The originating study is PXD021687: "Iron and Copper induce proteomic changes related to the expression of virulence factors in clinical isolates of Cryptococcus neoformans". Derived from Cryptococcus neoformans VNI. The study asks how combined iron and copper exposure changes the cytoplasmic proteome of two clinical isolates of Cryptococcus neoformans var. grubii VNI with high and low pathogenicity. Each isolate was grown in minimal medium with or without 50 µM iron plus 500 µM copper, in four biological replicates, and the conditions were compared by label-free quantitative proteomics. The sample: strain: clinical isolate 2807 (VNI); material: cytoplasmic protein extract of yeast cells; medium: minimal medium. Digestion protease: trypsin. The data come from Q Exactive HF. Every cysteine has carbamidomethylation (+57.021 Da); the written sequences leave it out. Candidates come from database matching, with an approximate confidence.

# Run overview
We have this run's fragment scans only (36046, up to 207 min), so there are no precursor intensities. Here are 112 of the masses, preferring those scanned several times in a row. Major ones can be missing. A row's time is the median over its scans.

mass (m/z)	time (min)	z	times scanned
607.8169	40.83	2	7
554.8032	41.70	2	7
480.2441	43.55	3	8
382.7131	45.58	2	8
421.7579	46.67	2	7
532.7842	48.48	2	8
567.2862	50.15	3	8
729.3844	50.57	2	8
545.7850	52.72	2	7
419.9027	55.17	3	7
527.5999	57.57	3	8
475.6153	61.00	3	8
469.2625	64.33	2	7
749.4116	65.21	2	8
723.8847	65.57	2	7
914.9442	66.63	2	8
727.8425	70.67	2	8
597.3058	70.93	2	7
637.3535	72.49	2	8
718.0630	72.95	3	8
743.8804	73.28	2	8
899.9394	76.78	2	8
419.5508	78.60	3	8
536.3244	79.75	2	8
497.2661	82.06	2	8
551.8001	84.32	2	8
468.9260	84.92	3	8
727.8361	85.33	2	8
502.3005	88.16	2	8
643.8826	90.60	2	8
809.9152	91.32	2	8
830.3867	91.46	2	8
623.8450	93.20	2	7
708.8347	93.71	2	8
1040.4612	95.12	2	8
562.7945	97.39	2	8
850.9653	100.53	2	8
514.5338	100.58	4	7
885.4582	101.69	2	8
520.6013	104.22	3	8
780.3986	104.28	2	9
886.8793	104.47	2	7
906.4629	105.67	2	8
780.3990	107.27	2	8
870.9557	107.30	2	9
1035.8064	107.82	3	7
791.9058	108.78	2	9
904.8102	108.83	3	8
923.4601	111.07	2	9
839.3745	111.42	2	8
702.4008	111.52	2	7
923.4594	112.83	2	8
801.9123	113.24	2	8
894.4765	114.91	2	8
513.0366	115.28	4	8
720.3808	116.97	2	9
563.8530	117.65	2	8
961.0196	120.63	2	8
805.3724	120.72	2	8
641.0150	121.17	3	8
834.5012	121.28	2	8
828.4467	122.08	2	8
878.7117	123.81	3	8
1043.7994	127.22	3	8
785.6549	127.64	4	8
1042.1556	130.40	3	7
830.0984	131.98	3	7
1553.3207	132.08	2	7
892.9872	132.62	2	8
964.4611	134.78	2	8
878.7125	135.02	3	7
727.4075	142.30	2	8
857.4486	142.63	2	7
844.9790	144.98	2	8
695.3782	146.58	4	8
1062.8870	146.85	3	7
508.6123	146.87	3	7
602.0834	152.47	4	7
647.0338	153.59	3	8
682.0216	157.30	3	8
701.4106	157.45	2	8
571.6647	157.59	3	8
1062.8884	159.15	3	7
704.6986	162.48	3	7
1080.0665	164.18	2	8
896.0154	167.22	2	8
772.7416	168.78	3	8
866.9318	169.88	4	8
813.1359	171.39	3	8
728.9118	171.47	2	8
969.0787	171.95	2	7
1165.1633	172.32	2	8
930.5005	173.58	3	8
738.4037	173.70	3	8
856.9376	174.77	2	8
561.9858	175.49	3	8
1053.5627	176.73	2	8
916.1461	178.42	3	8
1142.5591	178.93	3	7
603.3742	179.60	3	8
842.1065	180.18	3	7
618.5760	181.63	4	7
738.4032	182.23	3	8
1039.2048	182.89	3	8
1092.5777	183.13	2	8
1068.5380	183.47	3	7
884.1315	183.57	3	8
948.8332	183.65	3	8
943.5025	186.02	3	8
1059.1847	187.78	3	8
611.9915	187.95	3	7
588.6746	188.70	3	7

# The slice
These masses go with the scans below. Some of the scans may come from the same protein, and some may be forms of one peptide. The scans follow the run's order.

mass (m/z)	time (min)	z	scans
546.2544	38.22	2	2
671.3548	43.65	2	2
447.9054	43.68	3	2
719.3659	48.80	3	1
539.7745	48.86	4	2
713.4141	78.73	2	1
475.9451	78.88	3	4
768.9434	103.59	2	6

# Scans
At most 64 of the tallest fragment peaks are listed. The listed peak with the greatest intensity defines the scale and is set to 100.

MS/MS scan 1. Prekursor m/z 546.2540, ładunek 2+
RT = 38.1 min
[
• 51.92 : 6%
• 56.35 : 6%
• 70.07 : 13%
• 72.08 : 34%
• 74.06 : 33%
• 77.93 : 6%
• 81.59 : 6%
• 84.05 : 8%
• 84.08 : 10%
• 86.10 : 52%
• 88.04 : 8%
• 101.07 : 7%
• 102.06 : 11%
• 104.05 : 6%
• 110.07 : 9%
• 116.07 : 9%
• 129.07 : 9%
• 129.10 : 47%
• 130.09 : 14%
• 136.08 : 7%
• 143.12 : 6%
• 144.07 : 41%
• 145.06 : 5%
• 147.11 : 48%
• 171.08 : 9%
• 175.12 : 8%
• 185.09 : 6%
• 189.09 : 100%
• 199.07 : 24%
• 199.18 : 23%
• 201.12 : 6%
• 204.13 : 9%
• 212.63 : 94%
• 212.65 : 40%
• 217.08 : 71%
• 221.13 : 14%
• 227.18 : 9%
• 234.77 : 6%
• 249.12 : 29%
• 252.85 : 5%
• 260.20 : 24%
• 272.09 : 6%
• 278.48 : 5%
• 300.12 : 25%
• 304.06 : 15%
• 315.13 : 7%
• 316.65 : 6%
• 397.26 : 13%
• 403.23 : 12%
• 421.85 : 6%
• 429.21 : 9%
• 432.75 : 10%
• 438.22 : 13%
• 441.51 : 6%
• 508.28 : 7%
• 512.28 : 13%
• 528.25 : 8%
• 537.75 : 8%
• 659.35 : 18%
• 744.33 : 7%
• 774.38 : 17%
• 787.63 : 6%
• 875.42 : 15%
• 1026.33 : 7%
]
Candidate sequences:
1. DTTDFDHIK	99%
From: Glutathione S-transferase omega-like 2 (CNAG_01893, J9VZJ8)
Labelled peaks:
- 147.11: y1
- 260.20: y2
- 397.26: y3
- 512.28: y4
- 659.35: y5
- 774.38: y6
- 875.42: y7
- 438.22: y7²⁺
- 217.08: b2
- 129.10: y1-H2O
- 130.09: y1-NH3
- 429.21: y7-H2O²⁺
- 199.07: b2-H2O
- 300.12: b3-H2O
- 88.04: a1
- 189.09: a2
- 74.06: imm(T)
- 84.08: imm(K-NH3)
- 86.10: imm(L/I)
- 110.07: imm(H)

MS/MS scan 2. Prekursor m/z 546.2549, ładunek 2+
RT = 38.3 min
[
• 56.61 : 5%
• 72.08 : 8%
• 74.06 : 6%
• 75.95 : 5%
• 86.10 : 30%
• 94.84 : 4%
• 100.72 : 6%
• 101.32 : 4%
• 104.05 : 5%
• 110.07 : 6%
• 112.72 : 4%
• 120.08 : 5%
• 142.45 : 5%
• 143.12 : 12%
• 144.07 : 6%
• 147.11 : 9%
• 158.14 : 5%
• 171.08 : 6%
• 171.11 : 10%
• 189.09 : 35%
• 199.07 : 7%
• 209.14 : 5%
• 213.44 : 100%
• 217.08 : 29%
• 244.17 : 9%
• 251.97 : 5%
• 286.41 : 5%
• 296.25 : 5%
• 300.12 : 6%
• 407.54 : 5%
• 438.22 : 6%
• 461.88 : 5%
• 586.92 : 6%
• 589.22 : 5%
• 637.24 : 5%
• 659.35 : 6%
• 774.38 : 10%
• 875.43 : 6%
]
Same precursor as scan 1 and at about the same time. Shared peaks include scan 1's b2, y1, y5, y6, y7 and y7²⁺.
Candidate sequences:
1. DTTDFDHIK	99%
From: Glutathione S-transferase omega-like 2 (CNAG_01893, J9VZJ8)
Labelled peaks:
- 147.11: y1
- 659.35: y5
- 774.38: y6
- 875.43: y7
- 438.22: y7²⁺
- 217.08: b2
- 199.07: b2-H2O
- 300.12: b3-H2O
- 189.09: a2
- 74.06: imm(T)
- 86.10: imm(L/I)
- 110.07: imm(H)
- 120.08: imm(F)

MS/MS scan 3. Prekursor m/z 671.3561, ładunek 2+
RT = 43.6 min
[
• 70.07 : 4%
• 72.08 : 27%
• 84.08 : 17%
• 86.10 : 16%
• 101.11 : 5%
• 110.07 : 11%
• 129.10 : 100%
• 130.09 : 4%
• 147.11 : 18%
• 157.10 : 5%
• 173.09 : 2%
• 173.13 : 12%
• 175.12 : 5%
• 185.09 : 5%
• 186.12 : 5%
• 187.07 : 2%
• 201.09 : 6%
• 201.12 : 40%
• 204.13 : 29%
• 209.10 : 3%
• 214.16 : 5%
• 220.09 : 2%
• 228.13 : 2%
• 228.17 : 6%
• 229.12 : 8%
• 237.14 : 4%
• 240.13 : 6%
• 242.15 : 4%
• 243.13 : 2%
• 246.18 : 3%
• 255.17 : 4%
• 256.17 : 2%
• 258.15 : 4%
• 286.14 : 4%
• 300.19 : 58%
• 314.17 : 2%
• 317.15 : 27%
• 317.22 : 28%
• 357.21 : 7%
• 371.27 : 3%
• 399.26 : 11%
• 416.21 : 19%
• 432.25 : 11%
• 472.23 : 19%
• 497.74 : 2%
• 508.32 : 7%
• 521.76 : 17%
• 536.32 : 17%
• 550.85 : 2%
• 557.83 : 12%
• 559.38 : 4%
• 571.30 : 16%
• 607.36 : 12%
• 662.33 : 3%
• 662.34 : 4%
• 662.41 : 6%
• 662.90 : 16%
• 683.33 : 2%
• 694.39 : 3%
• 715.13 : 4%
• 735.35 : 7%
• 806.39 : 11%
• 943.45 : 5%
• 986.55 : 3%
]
Candidate sequences:
1. SLVVHASTDDLGK	99%
From: Superoxide dismutase [Cu-Zn] (SOD1, J9VLJ9)
Labelled peaks:
- 147.11: y1
- 204.13: y2
- 317.22: y3
- 432.25: y4
- 735.35: y7
- 806.39: y8
- 943.45: y9
- 472.23: y9²⁺
- 521.76: y10²⁺
- 571.30: y11²⁺
- 201.12: b2
- 300.19: b3
- 399.26: b4
- 536.32: b5
- 607.36: b6
- 694.39: b7
- 129.10: y1-H2O
- 130.09: y1-NH3
- 186.12: y2-H2O
- 173.13: a2
- 371.27: a4
- 508.32: a5
- 209.10: HA internal
- 229.12: DL internal
- 237.14: VH internal
- 286.14: DLG internal
- 72.08: imm(V)
- 84.08: imm(K-NH3)
- 86.10: imm(L/I)
- 101.11: imm(K)
- 110.07: imm(H)

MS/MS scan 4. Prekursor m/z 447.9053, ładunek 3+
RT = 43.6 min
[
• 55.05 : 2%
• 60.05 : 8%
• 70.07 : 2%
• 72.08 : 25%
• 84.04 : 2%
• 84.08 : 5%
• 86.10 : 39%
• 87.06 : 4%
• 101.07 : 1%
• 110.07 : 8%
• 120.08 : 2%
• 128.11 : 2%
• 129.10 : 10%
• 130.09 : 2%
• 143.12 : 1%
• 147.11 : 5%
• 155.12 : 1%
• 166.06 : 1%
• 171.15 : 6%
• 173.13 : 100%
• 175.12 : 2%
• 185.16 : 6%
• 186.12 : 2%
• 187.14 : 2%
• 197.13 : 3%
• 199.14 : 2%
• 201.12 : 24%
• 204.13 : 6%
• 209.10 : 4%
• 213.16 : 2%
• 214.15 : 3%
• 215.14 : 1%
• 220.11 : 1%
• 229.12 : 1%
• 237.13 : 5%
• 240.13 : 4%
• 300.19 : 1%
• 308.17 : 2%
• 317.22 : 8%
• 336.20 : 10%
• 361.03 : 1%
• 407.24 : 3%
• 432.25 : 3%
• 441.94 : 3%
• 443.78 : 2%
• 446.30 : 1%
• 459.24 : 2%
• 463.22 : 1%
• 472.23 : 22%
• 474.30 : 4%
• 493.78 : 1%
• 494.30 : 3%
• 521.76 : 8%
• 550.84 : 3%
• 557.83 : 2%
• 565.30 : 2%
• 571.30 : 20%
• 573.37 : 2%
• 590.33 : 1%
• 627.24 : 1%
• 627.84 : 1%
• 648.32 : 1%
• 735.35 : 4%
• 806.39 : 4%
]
The same neutral mass as scan 3, at another charge and at about the same time. The peaks in common include that scan's y2, y3, y4, y7, y8, y9²⁺, y10²⁺ and y11²⁺.
Candidate sequences:
1. SLVVHASTDDLGK	99%
From: Superoxide dismutase [Cu-Zn] (SOD1, J9VLJ9)
Labelled peaks:
- 147.11: y1
- 204.13: y2
- 317.22: y3
- 432.25: y4
- 648.32: y6
- 735.35: y7
- 806.39: y8
- 472.23: y9²⁺
- 521.76: y10²⁺
- 571.30: y11²⁺
- 627.84: y12²⁺
- 201.12: b2
- 300.19: b3
- 129.10: y1-H2O
- 130.09: y1-NH3
- 186.12: y2-H2O
- 463.22: y9-H2O²⁺
- 60.05: a1
- 173.13: a2
- 171.15: VV-CO internal
- 185.16: LV-CO internal
- 199.14: VV internal
- 209.10: HA internal
- 213.16: LV internal
- 229.12: DL internal
- 237.13: VH internal
- 308.17: VHA internal
- 336.20: VVH internal
- 407.24: VVHA internal
- 72.08: imm(V)
- 84.08: imm(K-NH3)
- 86.10: imm(L/I)
- 110.07: imm(H)

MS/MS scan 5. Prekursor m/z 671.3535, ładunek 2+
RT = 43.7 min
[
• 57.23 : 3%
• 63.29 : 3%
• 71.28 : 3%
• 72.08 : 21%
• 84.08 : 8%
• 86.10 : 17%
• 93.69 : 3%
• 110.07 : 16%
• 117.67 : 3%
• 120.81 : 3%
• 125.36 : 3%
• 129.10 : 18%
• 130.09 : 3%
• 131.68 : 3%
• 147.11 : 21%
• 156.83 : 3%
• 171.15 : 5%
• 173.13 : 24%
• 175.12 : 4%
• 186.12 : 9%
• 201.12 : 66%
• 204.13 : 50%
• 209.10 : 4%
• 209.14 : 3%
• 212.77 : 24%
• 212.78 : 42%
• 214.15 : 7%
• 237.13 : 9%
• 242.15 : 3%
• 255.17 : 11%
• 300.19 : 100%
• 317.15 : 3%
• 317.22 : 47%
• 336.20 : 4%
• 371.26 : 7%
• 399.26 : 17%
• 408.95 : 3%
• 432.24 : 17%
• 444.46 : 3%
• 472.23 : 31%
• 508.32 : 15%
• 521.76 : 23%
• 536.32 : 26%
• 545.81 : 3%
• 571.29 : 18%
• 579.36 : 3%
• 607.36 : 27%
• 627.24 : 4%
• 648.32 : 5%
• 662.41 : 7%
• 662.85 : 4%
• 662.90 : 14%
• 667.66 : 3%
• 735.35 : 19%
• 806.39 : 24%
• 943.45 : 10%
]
The same neutral mass as scan 4, at another charge and at about the same time. The peaks in common include that scan's y3, y4, y6, y7, y8, y9²⁺, y10²⁺ and y11²⁺.
Candidate sequences:
1. SLVVHASTDDLGK	99%
From: Superoxide dismutase [Cu-Zn] (SOD1, J9VLJ9)
Labelled peaks:
- 147.11: y1
- 204.13: y2
- 317.22: y3
- 432.24: y4
- 648.32: y6
- 735.35: y7
- 806.39: y8
- 943.45: y9
- 472.23: y9²⁺
- 521.76: y10²⁺
- 571.29: y11²⁺
- 201.12: b2
- 300.19: b3
- 399.26: b4
- 536.32: b5
- 607.36: b6
- 129.10: y1-H2O
- 130.09: y1-NH3
- 186.12: y2-H2O
- 173.13: a2
- 371.26: a4
- 508.32: a5
- 579.36: a6
- 662.85: prec-NH3²⁺
- 209.10: HA internal
- 209.14: VH-CO internal
- 237.13: VH internal
- 336.20: VVH internal
- 72.08: imm(V)
- 84.08: imm(K-NH3)
- 86.10: imm(L/I)
- 110.07: imm(H)

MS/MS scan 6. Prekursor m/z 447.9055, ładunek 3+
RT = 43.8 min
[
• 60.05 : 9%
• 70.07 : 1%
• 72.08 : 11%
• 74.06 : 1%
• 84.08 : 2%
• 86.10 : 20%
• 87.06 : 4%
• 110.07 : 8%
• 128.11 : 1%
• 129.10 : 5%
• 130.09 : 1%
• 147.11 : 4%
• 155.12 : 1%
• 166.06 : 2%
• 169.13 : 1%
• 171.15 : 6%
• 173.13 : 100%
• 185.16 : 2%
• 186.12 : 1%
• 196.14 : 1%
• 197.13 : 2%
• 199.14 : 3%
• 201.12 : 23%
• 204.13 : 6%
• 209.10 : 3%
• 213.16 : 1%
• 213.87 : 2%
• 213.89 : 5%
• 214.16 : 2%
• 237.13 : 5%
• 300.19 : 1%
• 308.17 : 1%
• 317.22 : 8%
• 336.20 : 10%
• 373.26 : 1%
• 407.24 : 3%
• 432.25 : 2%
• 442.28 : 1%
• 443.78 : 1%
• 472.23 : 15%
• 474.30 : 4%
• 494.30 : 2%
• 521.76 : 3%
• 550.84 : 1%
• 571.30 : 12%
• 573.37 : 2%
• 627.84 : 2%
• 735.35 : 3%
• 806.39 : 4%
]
The same precursor as scan 4 and at about the same time. Shared peaks include that scan's y3, y4, y7, y8, y9²⁺, y10²⁺, y11²⁺ and y12²⁺.
Candidate sequences:
1. SLVVHASTDDLGK	99%
From: Superoxide dismutase [Cu-Zn] (SOD1, J9VLJ9)
Labelled peaks:
- 147.11: y1
- 74.06: y1²⁺
- 204.13: y2
- 317.22: y3
- 432.25: y4
- 735.35: y7
- 806.39: y8
- 472.23: y9²⁺
- 521.76: y10²⁺
- 571.30: y11²⁺
- 627.84: y12²⁺
- 201.12: b2
- 300.19: b3
- 129.10: y1-H2O
- 130.09: y1-NH3
- 186.12: y2-H2O
- 60.05: a1
- 173.13: a2
- 171.15: VV-CO internal
- 185.16: LV-CO internal
- 199.14: VV internal
- 209.10: HA internal
- 213.16: LV internal
- 237.13: VH internal
- 308.17: VHA internal
- 336.20: VVH internal
- 407.24: VVHA internal
- 72.08: imm(V)
- 84.08: imm(K-NH3)
- 86.10: imm(L/I)
- 110.07: imm(H)

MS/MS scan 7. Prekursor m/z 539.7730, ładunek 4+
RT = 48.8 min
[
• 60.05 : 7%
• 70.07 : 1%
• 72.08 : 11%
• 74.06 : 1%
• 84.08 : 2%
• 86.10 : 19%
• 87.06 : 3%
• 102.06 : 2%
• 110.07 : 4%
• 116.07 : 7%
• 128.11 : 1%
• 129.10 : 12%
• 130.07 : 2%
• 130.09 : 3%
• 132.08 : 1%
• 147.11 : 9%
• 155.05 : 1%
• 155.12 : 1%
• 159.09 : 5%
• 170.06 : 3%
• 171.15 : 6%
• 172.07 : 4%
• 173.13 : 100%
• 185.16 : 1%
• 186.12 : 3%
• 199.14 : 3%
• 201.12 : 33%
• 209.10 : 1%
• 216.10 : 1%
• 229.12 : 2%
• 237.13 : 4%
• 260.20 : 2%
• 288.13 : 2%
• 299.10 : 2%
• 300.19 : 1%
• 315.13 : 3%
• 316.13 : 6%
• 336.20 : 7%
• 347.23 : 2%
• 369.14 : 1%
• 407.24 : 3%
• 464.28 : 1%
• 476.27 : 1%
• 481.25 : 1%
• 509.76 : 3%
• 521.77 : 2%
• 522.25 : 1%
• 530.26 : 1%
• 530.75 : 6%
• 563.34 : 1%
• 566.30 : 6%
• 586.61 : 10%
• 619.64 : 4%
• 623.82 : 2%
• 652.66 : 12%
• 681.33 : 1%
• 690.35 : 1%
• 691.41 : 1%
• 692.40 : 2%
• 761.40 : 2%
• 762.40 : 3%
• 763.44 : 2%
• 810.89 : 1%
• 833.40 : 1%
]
Against scan 3, this peptide measures about 814.37 Da heavier. The peaks in common include scan 3's b2, b3 and y1.
Candidate sequences:
1. SLVVHASTDDLGKGGNEESLK	90%
From: Superoxide dismutase [Cu-Zn] (SOD1, J9VLJ9)
Labelled peaks:
- 147.11: y1
- 74.06: y1²⁺
- 260.20: y2
- 347.23: y3
- 476.27: y4
- 833.40: y8
- 481.25: y9²⁺
- 509.76: y10²⁺
- 566.30: y11²⁺
- 623.82: y12²⁺
- 681.33: y13²⁺
- 810.89: y16²⁺
- 586.61: y17³⁺
- 619.64: y18³⁺
- 652.66: y19³⁺
- 690.35: y20³⁺
- 201.12: b2
- 300.19: b3
- 129.10: y1-H2O
- 130.09: y1-NH3
- 60.05: a1
- 173.13: a2
- 171.15: VV-CO internal
- 172.07: GN internal
- 186.12: GK internal
- 199.14: VV internal
- 209.10: HA internal
- 229.12: DL internal
- 237.13: VH internal
- 336.20: VVH internal
- 407.24: VVHA internal
- 72.08: imm(V)
- 84.08: imm(K-NH3)
- 86.10: imm(L/I)
- 87.06: imm(N)
- 102.06: imm(E)
- 110.07: imm(H)

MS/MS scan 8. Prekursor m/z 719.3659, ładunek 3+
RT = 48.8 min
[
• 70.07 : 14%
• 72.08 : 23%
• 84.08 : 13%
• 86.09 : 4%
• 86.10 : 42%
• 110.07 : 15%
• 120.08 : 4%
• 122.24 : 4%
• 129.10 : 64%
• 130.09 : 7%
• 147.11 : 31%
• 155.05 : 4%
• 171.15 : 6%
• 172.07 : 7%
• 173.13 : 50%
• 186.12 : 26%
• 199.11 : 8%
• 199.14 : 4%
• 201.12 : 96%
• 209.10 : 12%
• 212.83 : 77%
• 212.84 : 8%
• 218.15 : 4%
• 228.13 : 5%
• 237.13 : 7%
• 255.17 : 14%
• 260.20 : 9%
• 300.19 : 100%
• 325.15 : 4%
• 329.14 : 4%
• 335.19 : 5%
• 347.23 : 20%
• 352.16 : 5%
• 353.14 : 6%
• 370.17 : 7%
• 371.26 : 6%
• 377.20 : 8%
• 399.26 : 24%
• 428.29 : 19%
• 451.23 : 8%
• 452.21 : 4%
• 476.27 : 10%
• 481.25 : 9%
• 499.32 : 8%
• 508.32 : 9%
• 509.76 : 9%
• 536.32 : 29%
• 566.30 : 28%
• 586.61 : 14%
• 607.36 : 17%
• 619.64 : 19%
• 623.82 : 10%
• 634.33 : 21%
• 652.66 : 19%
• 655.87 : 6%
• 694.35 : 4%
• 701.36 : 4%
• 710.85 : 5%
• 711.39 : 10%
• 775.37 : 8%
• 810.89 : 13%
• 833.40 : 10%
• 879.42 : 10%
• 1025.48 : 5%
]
Same neutral mass as scan 7, in a different charge state and at about the same time. Recurring here: that scan's y8, y9²⁺, y10²⁺, y11²⁺, y12²⁺, y16²⁺, y18³⁺ and y19³⁺.
Candidate sequences:
1. SLVVHASTDDLGKGGNEESLK	99%
From: Superoxide dismutase [Cu-Zn] (SOD1, J9VLJ9)
Labelled peaks:
- 147.11: y1
- 260.20: y2
- 347.23: y3
- 476.27: y4
- 833.40: y8
- 481.25: y9²⁺
- 509.76: y10²⁺
- 566.30: y11²⁺
- 623.82: y12²⁺
- 775.37: y15²⁺
- 810.89: y16²⁺
- 879.42: y17²⁺
- 619.64: y18³⁺
- 652.66: y19³⁺
- 201.12: b2
- 300.19: b3
- 399.26: b4
- 536.32: b5
- 607.36: b6
- 1025.48: b10
- 129.10: y1-H2O
- 130.09: y1-NH3
- 710.85: b15-NH3²⁺
- 173.13: a2
- 371.26: a4
- 508.32: a5
- 171.15: VV-CO internal
- 172.07: GN internal
- 186.12: GK internal
- 199.14: VV internal
- 209.10: HA internal
- 237.13: VH internal
- 72.08: imm(V)
- 84.08: imm(K-NH3)
- 86.10: imm(L/I)
- 110.07: imm(H)

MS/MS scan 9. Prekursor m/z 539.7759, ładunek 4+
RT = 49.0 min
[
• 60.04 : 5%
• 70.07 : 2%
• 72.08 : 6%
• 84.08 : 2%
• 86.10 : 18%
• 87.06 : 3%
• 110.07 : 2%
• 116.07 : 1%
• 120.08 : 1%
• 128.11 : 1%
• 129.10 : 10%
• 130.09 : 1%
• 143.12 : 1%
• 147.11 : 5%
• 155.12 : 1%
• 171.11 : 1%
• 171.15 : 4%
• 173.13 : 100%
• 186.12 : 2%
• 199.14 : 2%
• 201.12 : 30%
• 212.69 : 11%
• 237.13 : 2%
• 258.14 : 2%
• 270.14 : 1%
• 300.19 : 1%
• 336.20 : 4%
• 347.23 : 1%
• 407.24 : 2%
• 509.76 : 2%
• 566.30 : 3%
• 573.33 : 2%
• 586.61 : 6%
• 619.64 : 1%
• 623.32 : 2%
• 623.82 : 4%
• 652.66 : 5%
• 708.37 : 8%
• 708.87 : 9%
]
Same neutral mass as scan 8, in a different charge state and at about the same time. Recurring here: scan 8's b3, y1, y3, y10²⁺, y11²⁺, y12²⁺, y18³⁺ and y19³⁺.
Candidate sequences:
1. SLVVHASTDDLGKGGNEESLK	90%
From: Superoxide dismutase [Cu-Zn] (SOD1, J9VLJ9)
Labelled peaks:
- 147.11: y1
- 347.23: y3
- 509.76: y10²⁺
- 566.30: y11²⁺
- 623.82: y12²⁺
- 586.61: y17³⁺
- 619.64: y18³⁺
- 652.66: y19³⁺
- 201.12: b2
- 300.19: b3
- 129.10: y1-H2O
- 130.09: y1-NH3
- 60.04: a1
- 173.13: a2
- 143.12: LG-CO internal
- 171.11: LG internal
- 171.15: VV-CO internal
- 186.12: GK internal
- 199.14: VV internal
- 237.13: VH internal
- 336.20: VVH internal
- 407.24: VVHA internal
- 72.08: imm(V)
- 84.08: imm(K-NH3)
- 86.10: imm(L/I)
- 87.06: imm(N)
- 110.07: imm(H)

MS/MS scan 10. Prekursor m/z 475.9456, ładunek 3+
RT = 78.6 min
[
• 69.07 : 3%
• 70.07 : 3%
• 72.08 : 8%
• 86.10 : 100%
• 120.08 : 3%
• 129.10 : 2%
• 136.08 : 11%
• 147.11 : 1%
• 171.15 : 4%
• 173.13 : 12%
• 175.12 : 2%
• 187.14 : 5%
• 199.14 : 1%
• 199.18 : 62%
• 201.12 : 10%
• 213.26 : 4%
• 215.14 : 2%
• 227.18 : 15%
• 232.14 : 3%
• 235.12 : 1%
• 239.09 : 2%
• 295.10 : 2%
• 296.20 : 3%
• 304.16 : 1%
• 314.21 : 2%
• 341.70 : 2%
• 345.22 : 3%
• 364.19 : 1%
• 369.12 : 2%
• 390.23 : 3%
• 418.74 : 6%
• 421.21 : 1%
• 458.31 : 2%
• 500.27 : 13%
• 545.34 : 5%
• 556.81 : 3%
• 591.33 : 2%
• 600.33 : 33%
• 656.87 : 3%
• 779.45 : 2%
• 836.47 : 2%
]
Candidate sequences:
1. IISLYGPHSIIGR	99%
From: Superoxide dismutase [Cu-Zn] (SOD1, J9VLJ9)
Labelled peaks:
- 175.12: y1
- 232.14: y2
- 345.22: y3
- 458.31: y4
- 545.34: y5
- 341.70: y6²⁺
- 779.45: y7
- 390.23: y7²⁺
- 836.47: y8
- 418.74: y8²⁺
- 500.27: y9²⁺
- 556.81: y10²⁺
- 600.33: y11²⁺
- 656.87: y12²⁺
- 227.18: b2
- 314.21: b3
- 591.33: y11-H2O²⁺
- 296.20: b3-H2O
- 199.18: a2
- 173.13: IS-CO internal
- 201.12: IS internal
- 235.12: PH internal
- 364.19: SLY internal
- 421.21: SLYG internal
- 70.07: imm(P)
- 86.10: imm(L/I)
- 136.08: imm(Y)

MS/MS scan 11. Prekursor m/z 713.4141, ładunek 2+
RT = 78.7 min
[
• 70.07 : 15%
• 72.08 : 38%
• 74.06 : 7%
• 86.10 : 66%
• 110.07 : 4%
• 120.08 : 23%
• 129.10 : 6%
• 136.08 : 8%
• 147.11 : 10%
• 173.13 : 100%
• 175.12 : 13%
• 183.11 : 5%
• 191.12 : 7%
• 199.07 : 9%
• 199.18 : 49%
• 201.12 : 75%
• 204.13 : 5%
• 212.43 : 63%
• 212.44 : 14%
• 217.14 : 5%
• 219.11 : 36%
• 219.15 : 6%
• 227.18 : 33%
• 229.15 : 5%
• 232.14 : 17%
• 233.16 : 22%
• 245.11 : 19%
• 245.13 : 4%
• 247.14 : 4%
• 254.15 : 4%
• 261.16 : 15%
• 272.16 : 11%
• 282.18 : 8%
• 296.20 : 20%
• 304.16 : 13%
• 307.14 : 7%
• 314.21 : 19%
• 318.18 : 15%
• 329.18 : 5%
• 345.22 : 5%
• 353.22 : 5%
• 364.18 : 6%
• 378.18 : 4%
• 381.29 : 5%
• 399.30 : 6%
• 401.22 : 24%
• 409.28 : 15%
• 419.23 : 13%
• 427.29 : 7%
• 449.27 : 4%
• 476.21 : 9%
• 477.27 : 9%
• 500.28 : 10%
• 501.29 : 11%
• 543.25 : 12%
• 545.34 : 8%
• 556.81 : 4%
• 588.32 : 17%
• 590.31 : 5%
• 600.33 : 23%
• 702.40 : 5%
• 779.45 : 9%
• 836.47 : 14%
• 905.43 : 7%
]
Same neutral mass as scan 10, at another charge and at about the same time. The peaks in common include that scan's y1, y2, y3, y5, y7, y8, y10²⁺ and y11²⁺.
Candidate sequences:
1. IISLYGPHSIIGR	99%
From: Superoxide dismutase [Cu-Zn] (SOD1, J9VLJ9)
Labelled peaks:
- 175.12: y1
- 232.14: y2
- 345.22: y3
- 545.34: y5
- 779.45: y7
- 836.47: y8
- 556.81: y10²⁺
- 600.33: y11²⁺
- 227.18: b2
- 314.21: b3
- 427.29: b4
- 296.20: b3-H2O
- 409.28: b4-H2O
- 199.18: a2
- 399.30: a4
- 364.18: SLY internal
- 477.27: ISLY internal
- 70.07: imm(P)
- 86.10: imm(L/I)
- 110.07: imm(H)
- 136.08: imm(Y)
Probable second peptide in the scan: FAVTVGASTLGDER, 2+, precursor 711.86. Ions: b2 219.11, y2 304.16, b3 318.18, b4 419.23, y4 476.21, y9 905.43

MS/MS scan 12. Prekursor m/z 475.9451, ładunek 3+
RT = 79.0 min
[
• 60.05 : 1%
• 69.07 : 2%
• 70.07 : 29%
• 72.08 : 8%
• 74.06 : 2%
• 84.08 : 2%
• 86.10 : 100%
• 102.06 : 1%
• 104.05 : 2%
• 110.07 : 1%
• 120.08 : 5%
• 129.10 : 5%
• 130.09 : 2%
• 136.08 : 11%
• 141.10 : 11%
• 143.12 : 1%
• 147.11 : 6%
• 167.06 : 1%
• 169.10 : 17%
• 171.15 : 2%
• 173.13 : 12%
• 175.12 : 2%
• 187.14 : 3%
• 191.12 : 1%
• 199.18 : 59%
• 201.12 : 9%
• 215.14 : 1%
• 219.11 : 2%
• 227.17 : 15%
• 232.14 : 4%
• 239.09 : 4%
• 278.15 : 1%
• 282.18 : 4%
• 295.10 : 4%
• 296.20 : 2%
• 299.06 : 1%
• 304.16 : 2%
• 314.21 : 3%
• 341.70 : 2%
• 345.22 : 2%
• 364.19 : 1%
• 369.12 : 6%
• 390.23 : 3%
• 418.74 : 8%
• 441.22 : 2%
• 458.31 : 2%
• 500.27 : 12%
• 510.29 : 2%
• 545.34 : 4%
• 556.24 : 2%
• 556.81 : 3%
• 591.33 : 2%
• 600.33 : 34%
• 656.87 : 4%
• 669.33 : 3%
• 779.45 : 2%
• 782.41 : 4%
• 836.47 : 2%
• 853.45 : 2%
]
The same neutral mass as scan 11, in a different charge state and at about the same time. Recurring here: scan 11's y1, y2, y3, y5, y7, y8, y10²⁺ and y11²⁺.
Candidate sequences:
1. IISLYGPHSIIGR	99%
From: Superoxide dismutase [Cu-Zn] (SOD1, J9VLJ9)
Labelled peaks:
- 175.12: y1
- 232.14: y2
- 345.22: y3
- 458.31: y4
- 545.34: y5
- 341.70: y6²⁺
- 779.45: y7
- 390.23: y7²⁺
- 836.47: y8
- 418.74: y8²⁺
- 500.27: y9²⁺
- 556.81: y10²⁺
- 600.33: y11²⁺
- 656.87: y12²⁺
- 227.17: b2
- 314.21: b3
- 591.33: y11-H2O²⁺
- 296.20: b3-H2O
- 199.18: a2
- 173.13: IS-CO internal
- 201.12: IS internal
- 364.19: SLY internal
- 60.05: imm(S)
- 70.07: imm(P)
- 86.10: imm(L/I)
- 110.07: imm(H)
- 136.08: imm(Y)

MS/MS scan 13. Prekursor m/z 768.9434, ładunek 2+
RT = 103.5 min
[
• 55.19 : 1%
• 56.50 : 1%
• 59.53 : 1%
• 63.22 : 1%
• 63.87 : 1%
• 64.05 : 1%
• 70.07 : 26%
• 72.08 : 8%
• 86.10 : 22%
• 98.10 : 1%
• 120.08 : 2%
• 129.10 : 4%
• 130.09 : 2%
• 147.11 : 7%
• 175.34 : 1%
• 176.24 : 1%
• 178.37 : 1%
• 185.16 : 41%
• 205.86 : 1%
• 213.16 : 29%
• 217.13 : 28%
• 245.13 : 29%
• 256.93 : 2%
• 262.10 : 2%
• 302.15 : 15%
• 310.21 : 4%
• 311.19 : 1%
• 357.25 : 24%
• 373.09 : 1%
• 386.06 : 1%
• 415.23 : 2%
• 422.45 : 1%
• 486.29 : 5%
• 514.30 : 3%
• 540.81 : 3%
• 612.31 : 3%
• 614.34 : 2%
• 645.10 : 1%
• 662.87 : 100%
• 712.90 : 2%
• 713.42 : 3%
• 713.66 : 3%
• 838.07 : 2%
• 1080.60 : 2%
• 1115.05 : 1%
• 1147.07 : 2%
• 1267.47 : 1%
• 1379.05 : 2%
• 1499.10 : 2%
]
Candidate sequences:
1. IVPFGPNVNIEPLK	99%
From: Glutathione S-transferase omega-like 2 (CNAG_01893, J9VZJ8)
Labelled peaks:
- 147.11: y1
- 357.25: y3
- 486.29: y4
- 713.42: y6
- 1080.60: y10
- 540.81: y10²⁺
- 614.34: y11²⁺
- 662.87: y12²⁺
- 213.16: b2
- 310.21: b3
- 514.30: b5
- 129.10: y1-H2O
- 130.09: y1-NH3
- 185.16: a2
- 217.13: PF-CO internal
- 245.13: PF internal
- 302.15: PFG internal
- 612.31: PFGPNV internal
- 70.07: imm(P)
- 72.08: imm(V)
- 86.10: imm(L/I)
- 120.08: imm(F)

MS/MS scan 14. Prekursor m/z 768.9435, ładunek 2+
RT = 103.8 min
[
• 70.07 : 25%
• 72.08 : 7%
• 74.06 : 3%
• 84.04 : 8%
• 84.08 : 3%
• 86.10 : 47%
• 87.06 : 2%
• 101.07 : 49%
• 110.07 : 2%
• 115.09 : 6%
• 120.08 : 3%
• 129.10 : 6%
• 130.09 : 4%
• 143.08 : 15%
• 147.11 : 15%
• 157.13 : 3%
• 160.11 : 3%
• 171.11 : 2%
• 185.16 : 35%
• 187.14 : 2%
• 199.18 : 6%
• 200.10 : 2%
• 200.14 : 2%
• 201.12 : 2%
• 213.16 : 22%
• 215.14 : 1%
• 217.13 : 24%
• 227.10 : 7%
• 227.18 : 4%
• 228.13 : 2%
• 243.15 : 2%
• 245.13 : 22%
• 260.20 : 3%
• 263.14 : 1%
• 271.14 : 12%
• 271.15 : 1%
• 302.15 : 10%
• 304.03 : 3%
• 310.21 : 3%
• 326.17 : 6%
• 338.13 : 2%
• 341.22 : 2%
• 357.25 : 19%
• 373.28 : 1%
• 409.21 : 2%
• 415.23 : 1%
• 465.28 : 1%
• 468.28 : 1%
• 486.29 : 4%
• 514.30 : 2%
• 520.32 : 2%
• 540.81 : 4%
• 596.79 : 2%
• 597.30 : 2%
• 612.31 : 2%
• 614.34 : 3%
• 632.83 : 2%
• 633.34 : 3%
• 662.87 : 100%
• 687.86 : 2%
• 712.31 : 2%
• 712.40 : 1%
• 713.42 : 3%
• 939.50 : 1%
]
The same precursor as scan 13 and at about the same time. The peaks in common include scan 13's b5, y1, y3, y4, y6, y10²⁺, y11²⁺ and y12²⁺.
Candidate sequences:
1. IVPFGPNVNIEPLK	99%
From: Glutathione S-transferase omega-like 2 (CNAG_01893, J9VZJ8)
Labelled peaks:
- 147.11: y1
- 260.20: y2
- 357.25: y3
- 486.29: y4
- 713.42: y6
- 540.81: y10²⁺
- 614.34: y11²⁺
- 662.87: y12²⁺
- 712.40: y13²⁺
- 213.16: b2
- 310.21: b3
- 514.30: b5
- 129.10: y1-H2O
- 130.09: y1-NH3
- 468.28: y4-H2O
- 185.16: a2
- 200.14: NI-CO internal
- 217.13: PF-CO internal
- 227.10: EP internal
- 228.13: NI internal
- 245.13: PF internal
- 302.15: PFG internal
- 612.31: PFGPNV internal
- 70.07: imm(P)
- 72.08: imm(V)
- 84.04: imm(E-H2O)
- 84.08: imm(K-NH3)
- 86.10: imm(L/I)
- 87.06: imm(N)
- 120.08: imm(F)

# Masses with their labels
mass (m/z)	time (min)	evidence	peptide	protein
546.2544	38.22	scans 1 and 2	DTTDFDHIK	Glutathione S-transferase omega-like 2 (J9VZJ8)
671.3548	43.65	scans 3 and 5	SLVVHASTDDLGK	SOD1
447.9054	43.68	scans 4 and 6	SLVVHASTDDLGK	SOD1
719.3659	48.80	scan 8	SLVVHASTDDLGKGGNEESLK	SOD1
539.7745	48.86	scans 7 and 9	SLVVHASTDDLGKGGNEESLK	SOD1
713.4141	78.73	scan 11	IISLYGPHSIIGR	SOD1
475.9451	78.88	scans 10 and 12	IISLYGPHSIIGR	SOD1
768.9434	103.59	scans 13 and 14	IVPFGPNVNIEPLK	Glutathione S-transferase omega-like 2 (J9VZJ8)

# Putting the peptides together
- Scans 1, 2, 13 and 14: 2 peptides of Glutathione S-transferase omega-like 2 (CNAG_01893, J9VZJ8). These scans cover residues 322-330 and 345-358 of its 358 residues.
- Scans 3, 4, 5, 6, 7, 8, 9, 10, 11 and 12: 3 peptides of Superoxide dismutase [Cu-Zn] (SOD1, J9VLJ9). These scans cover residues 104-137 of its 154 residues.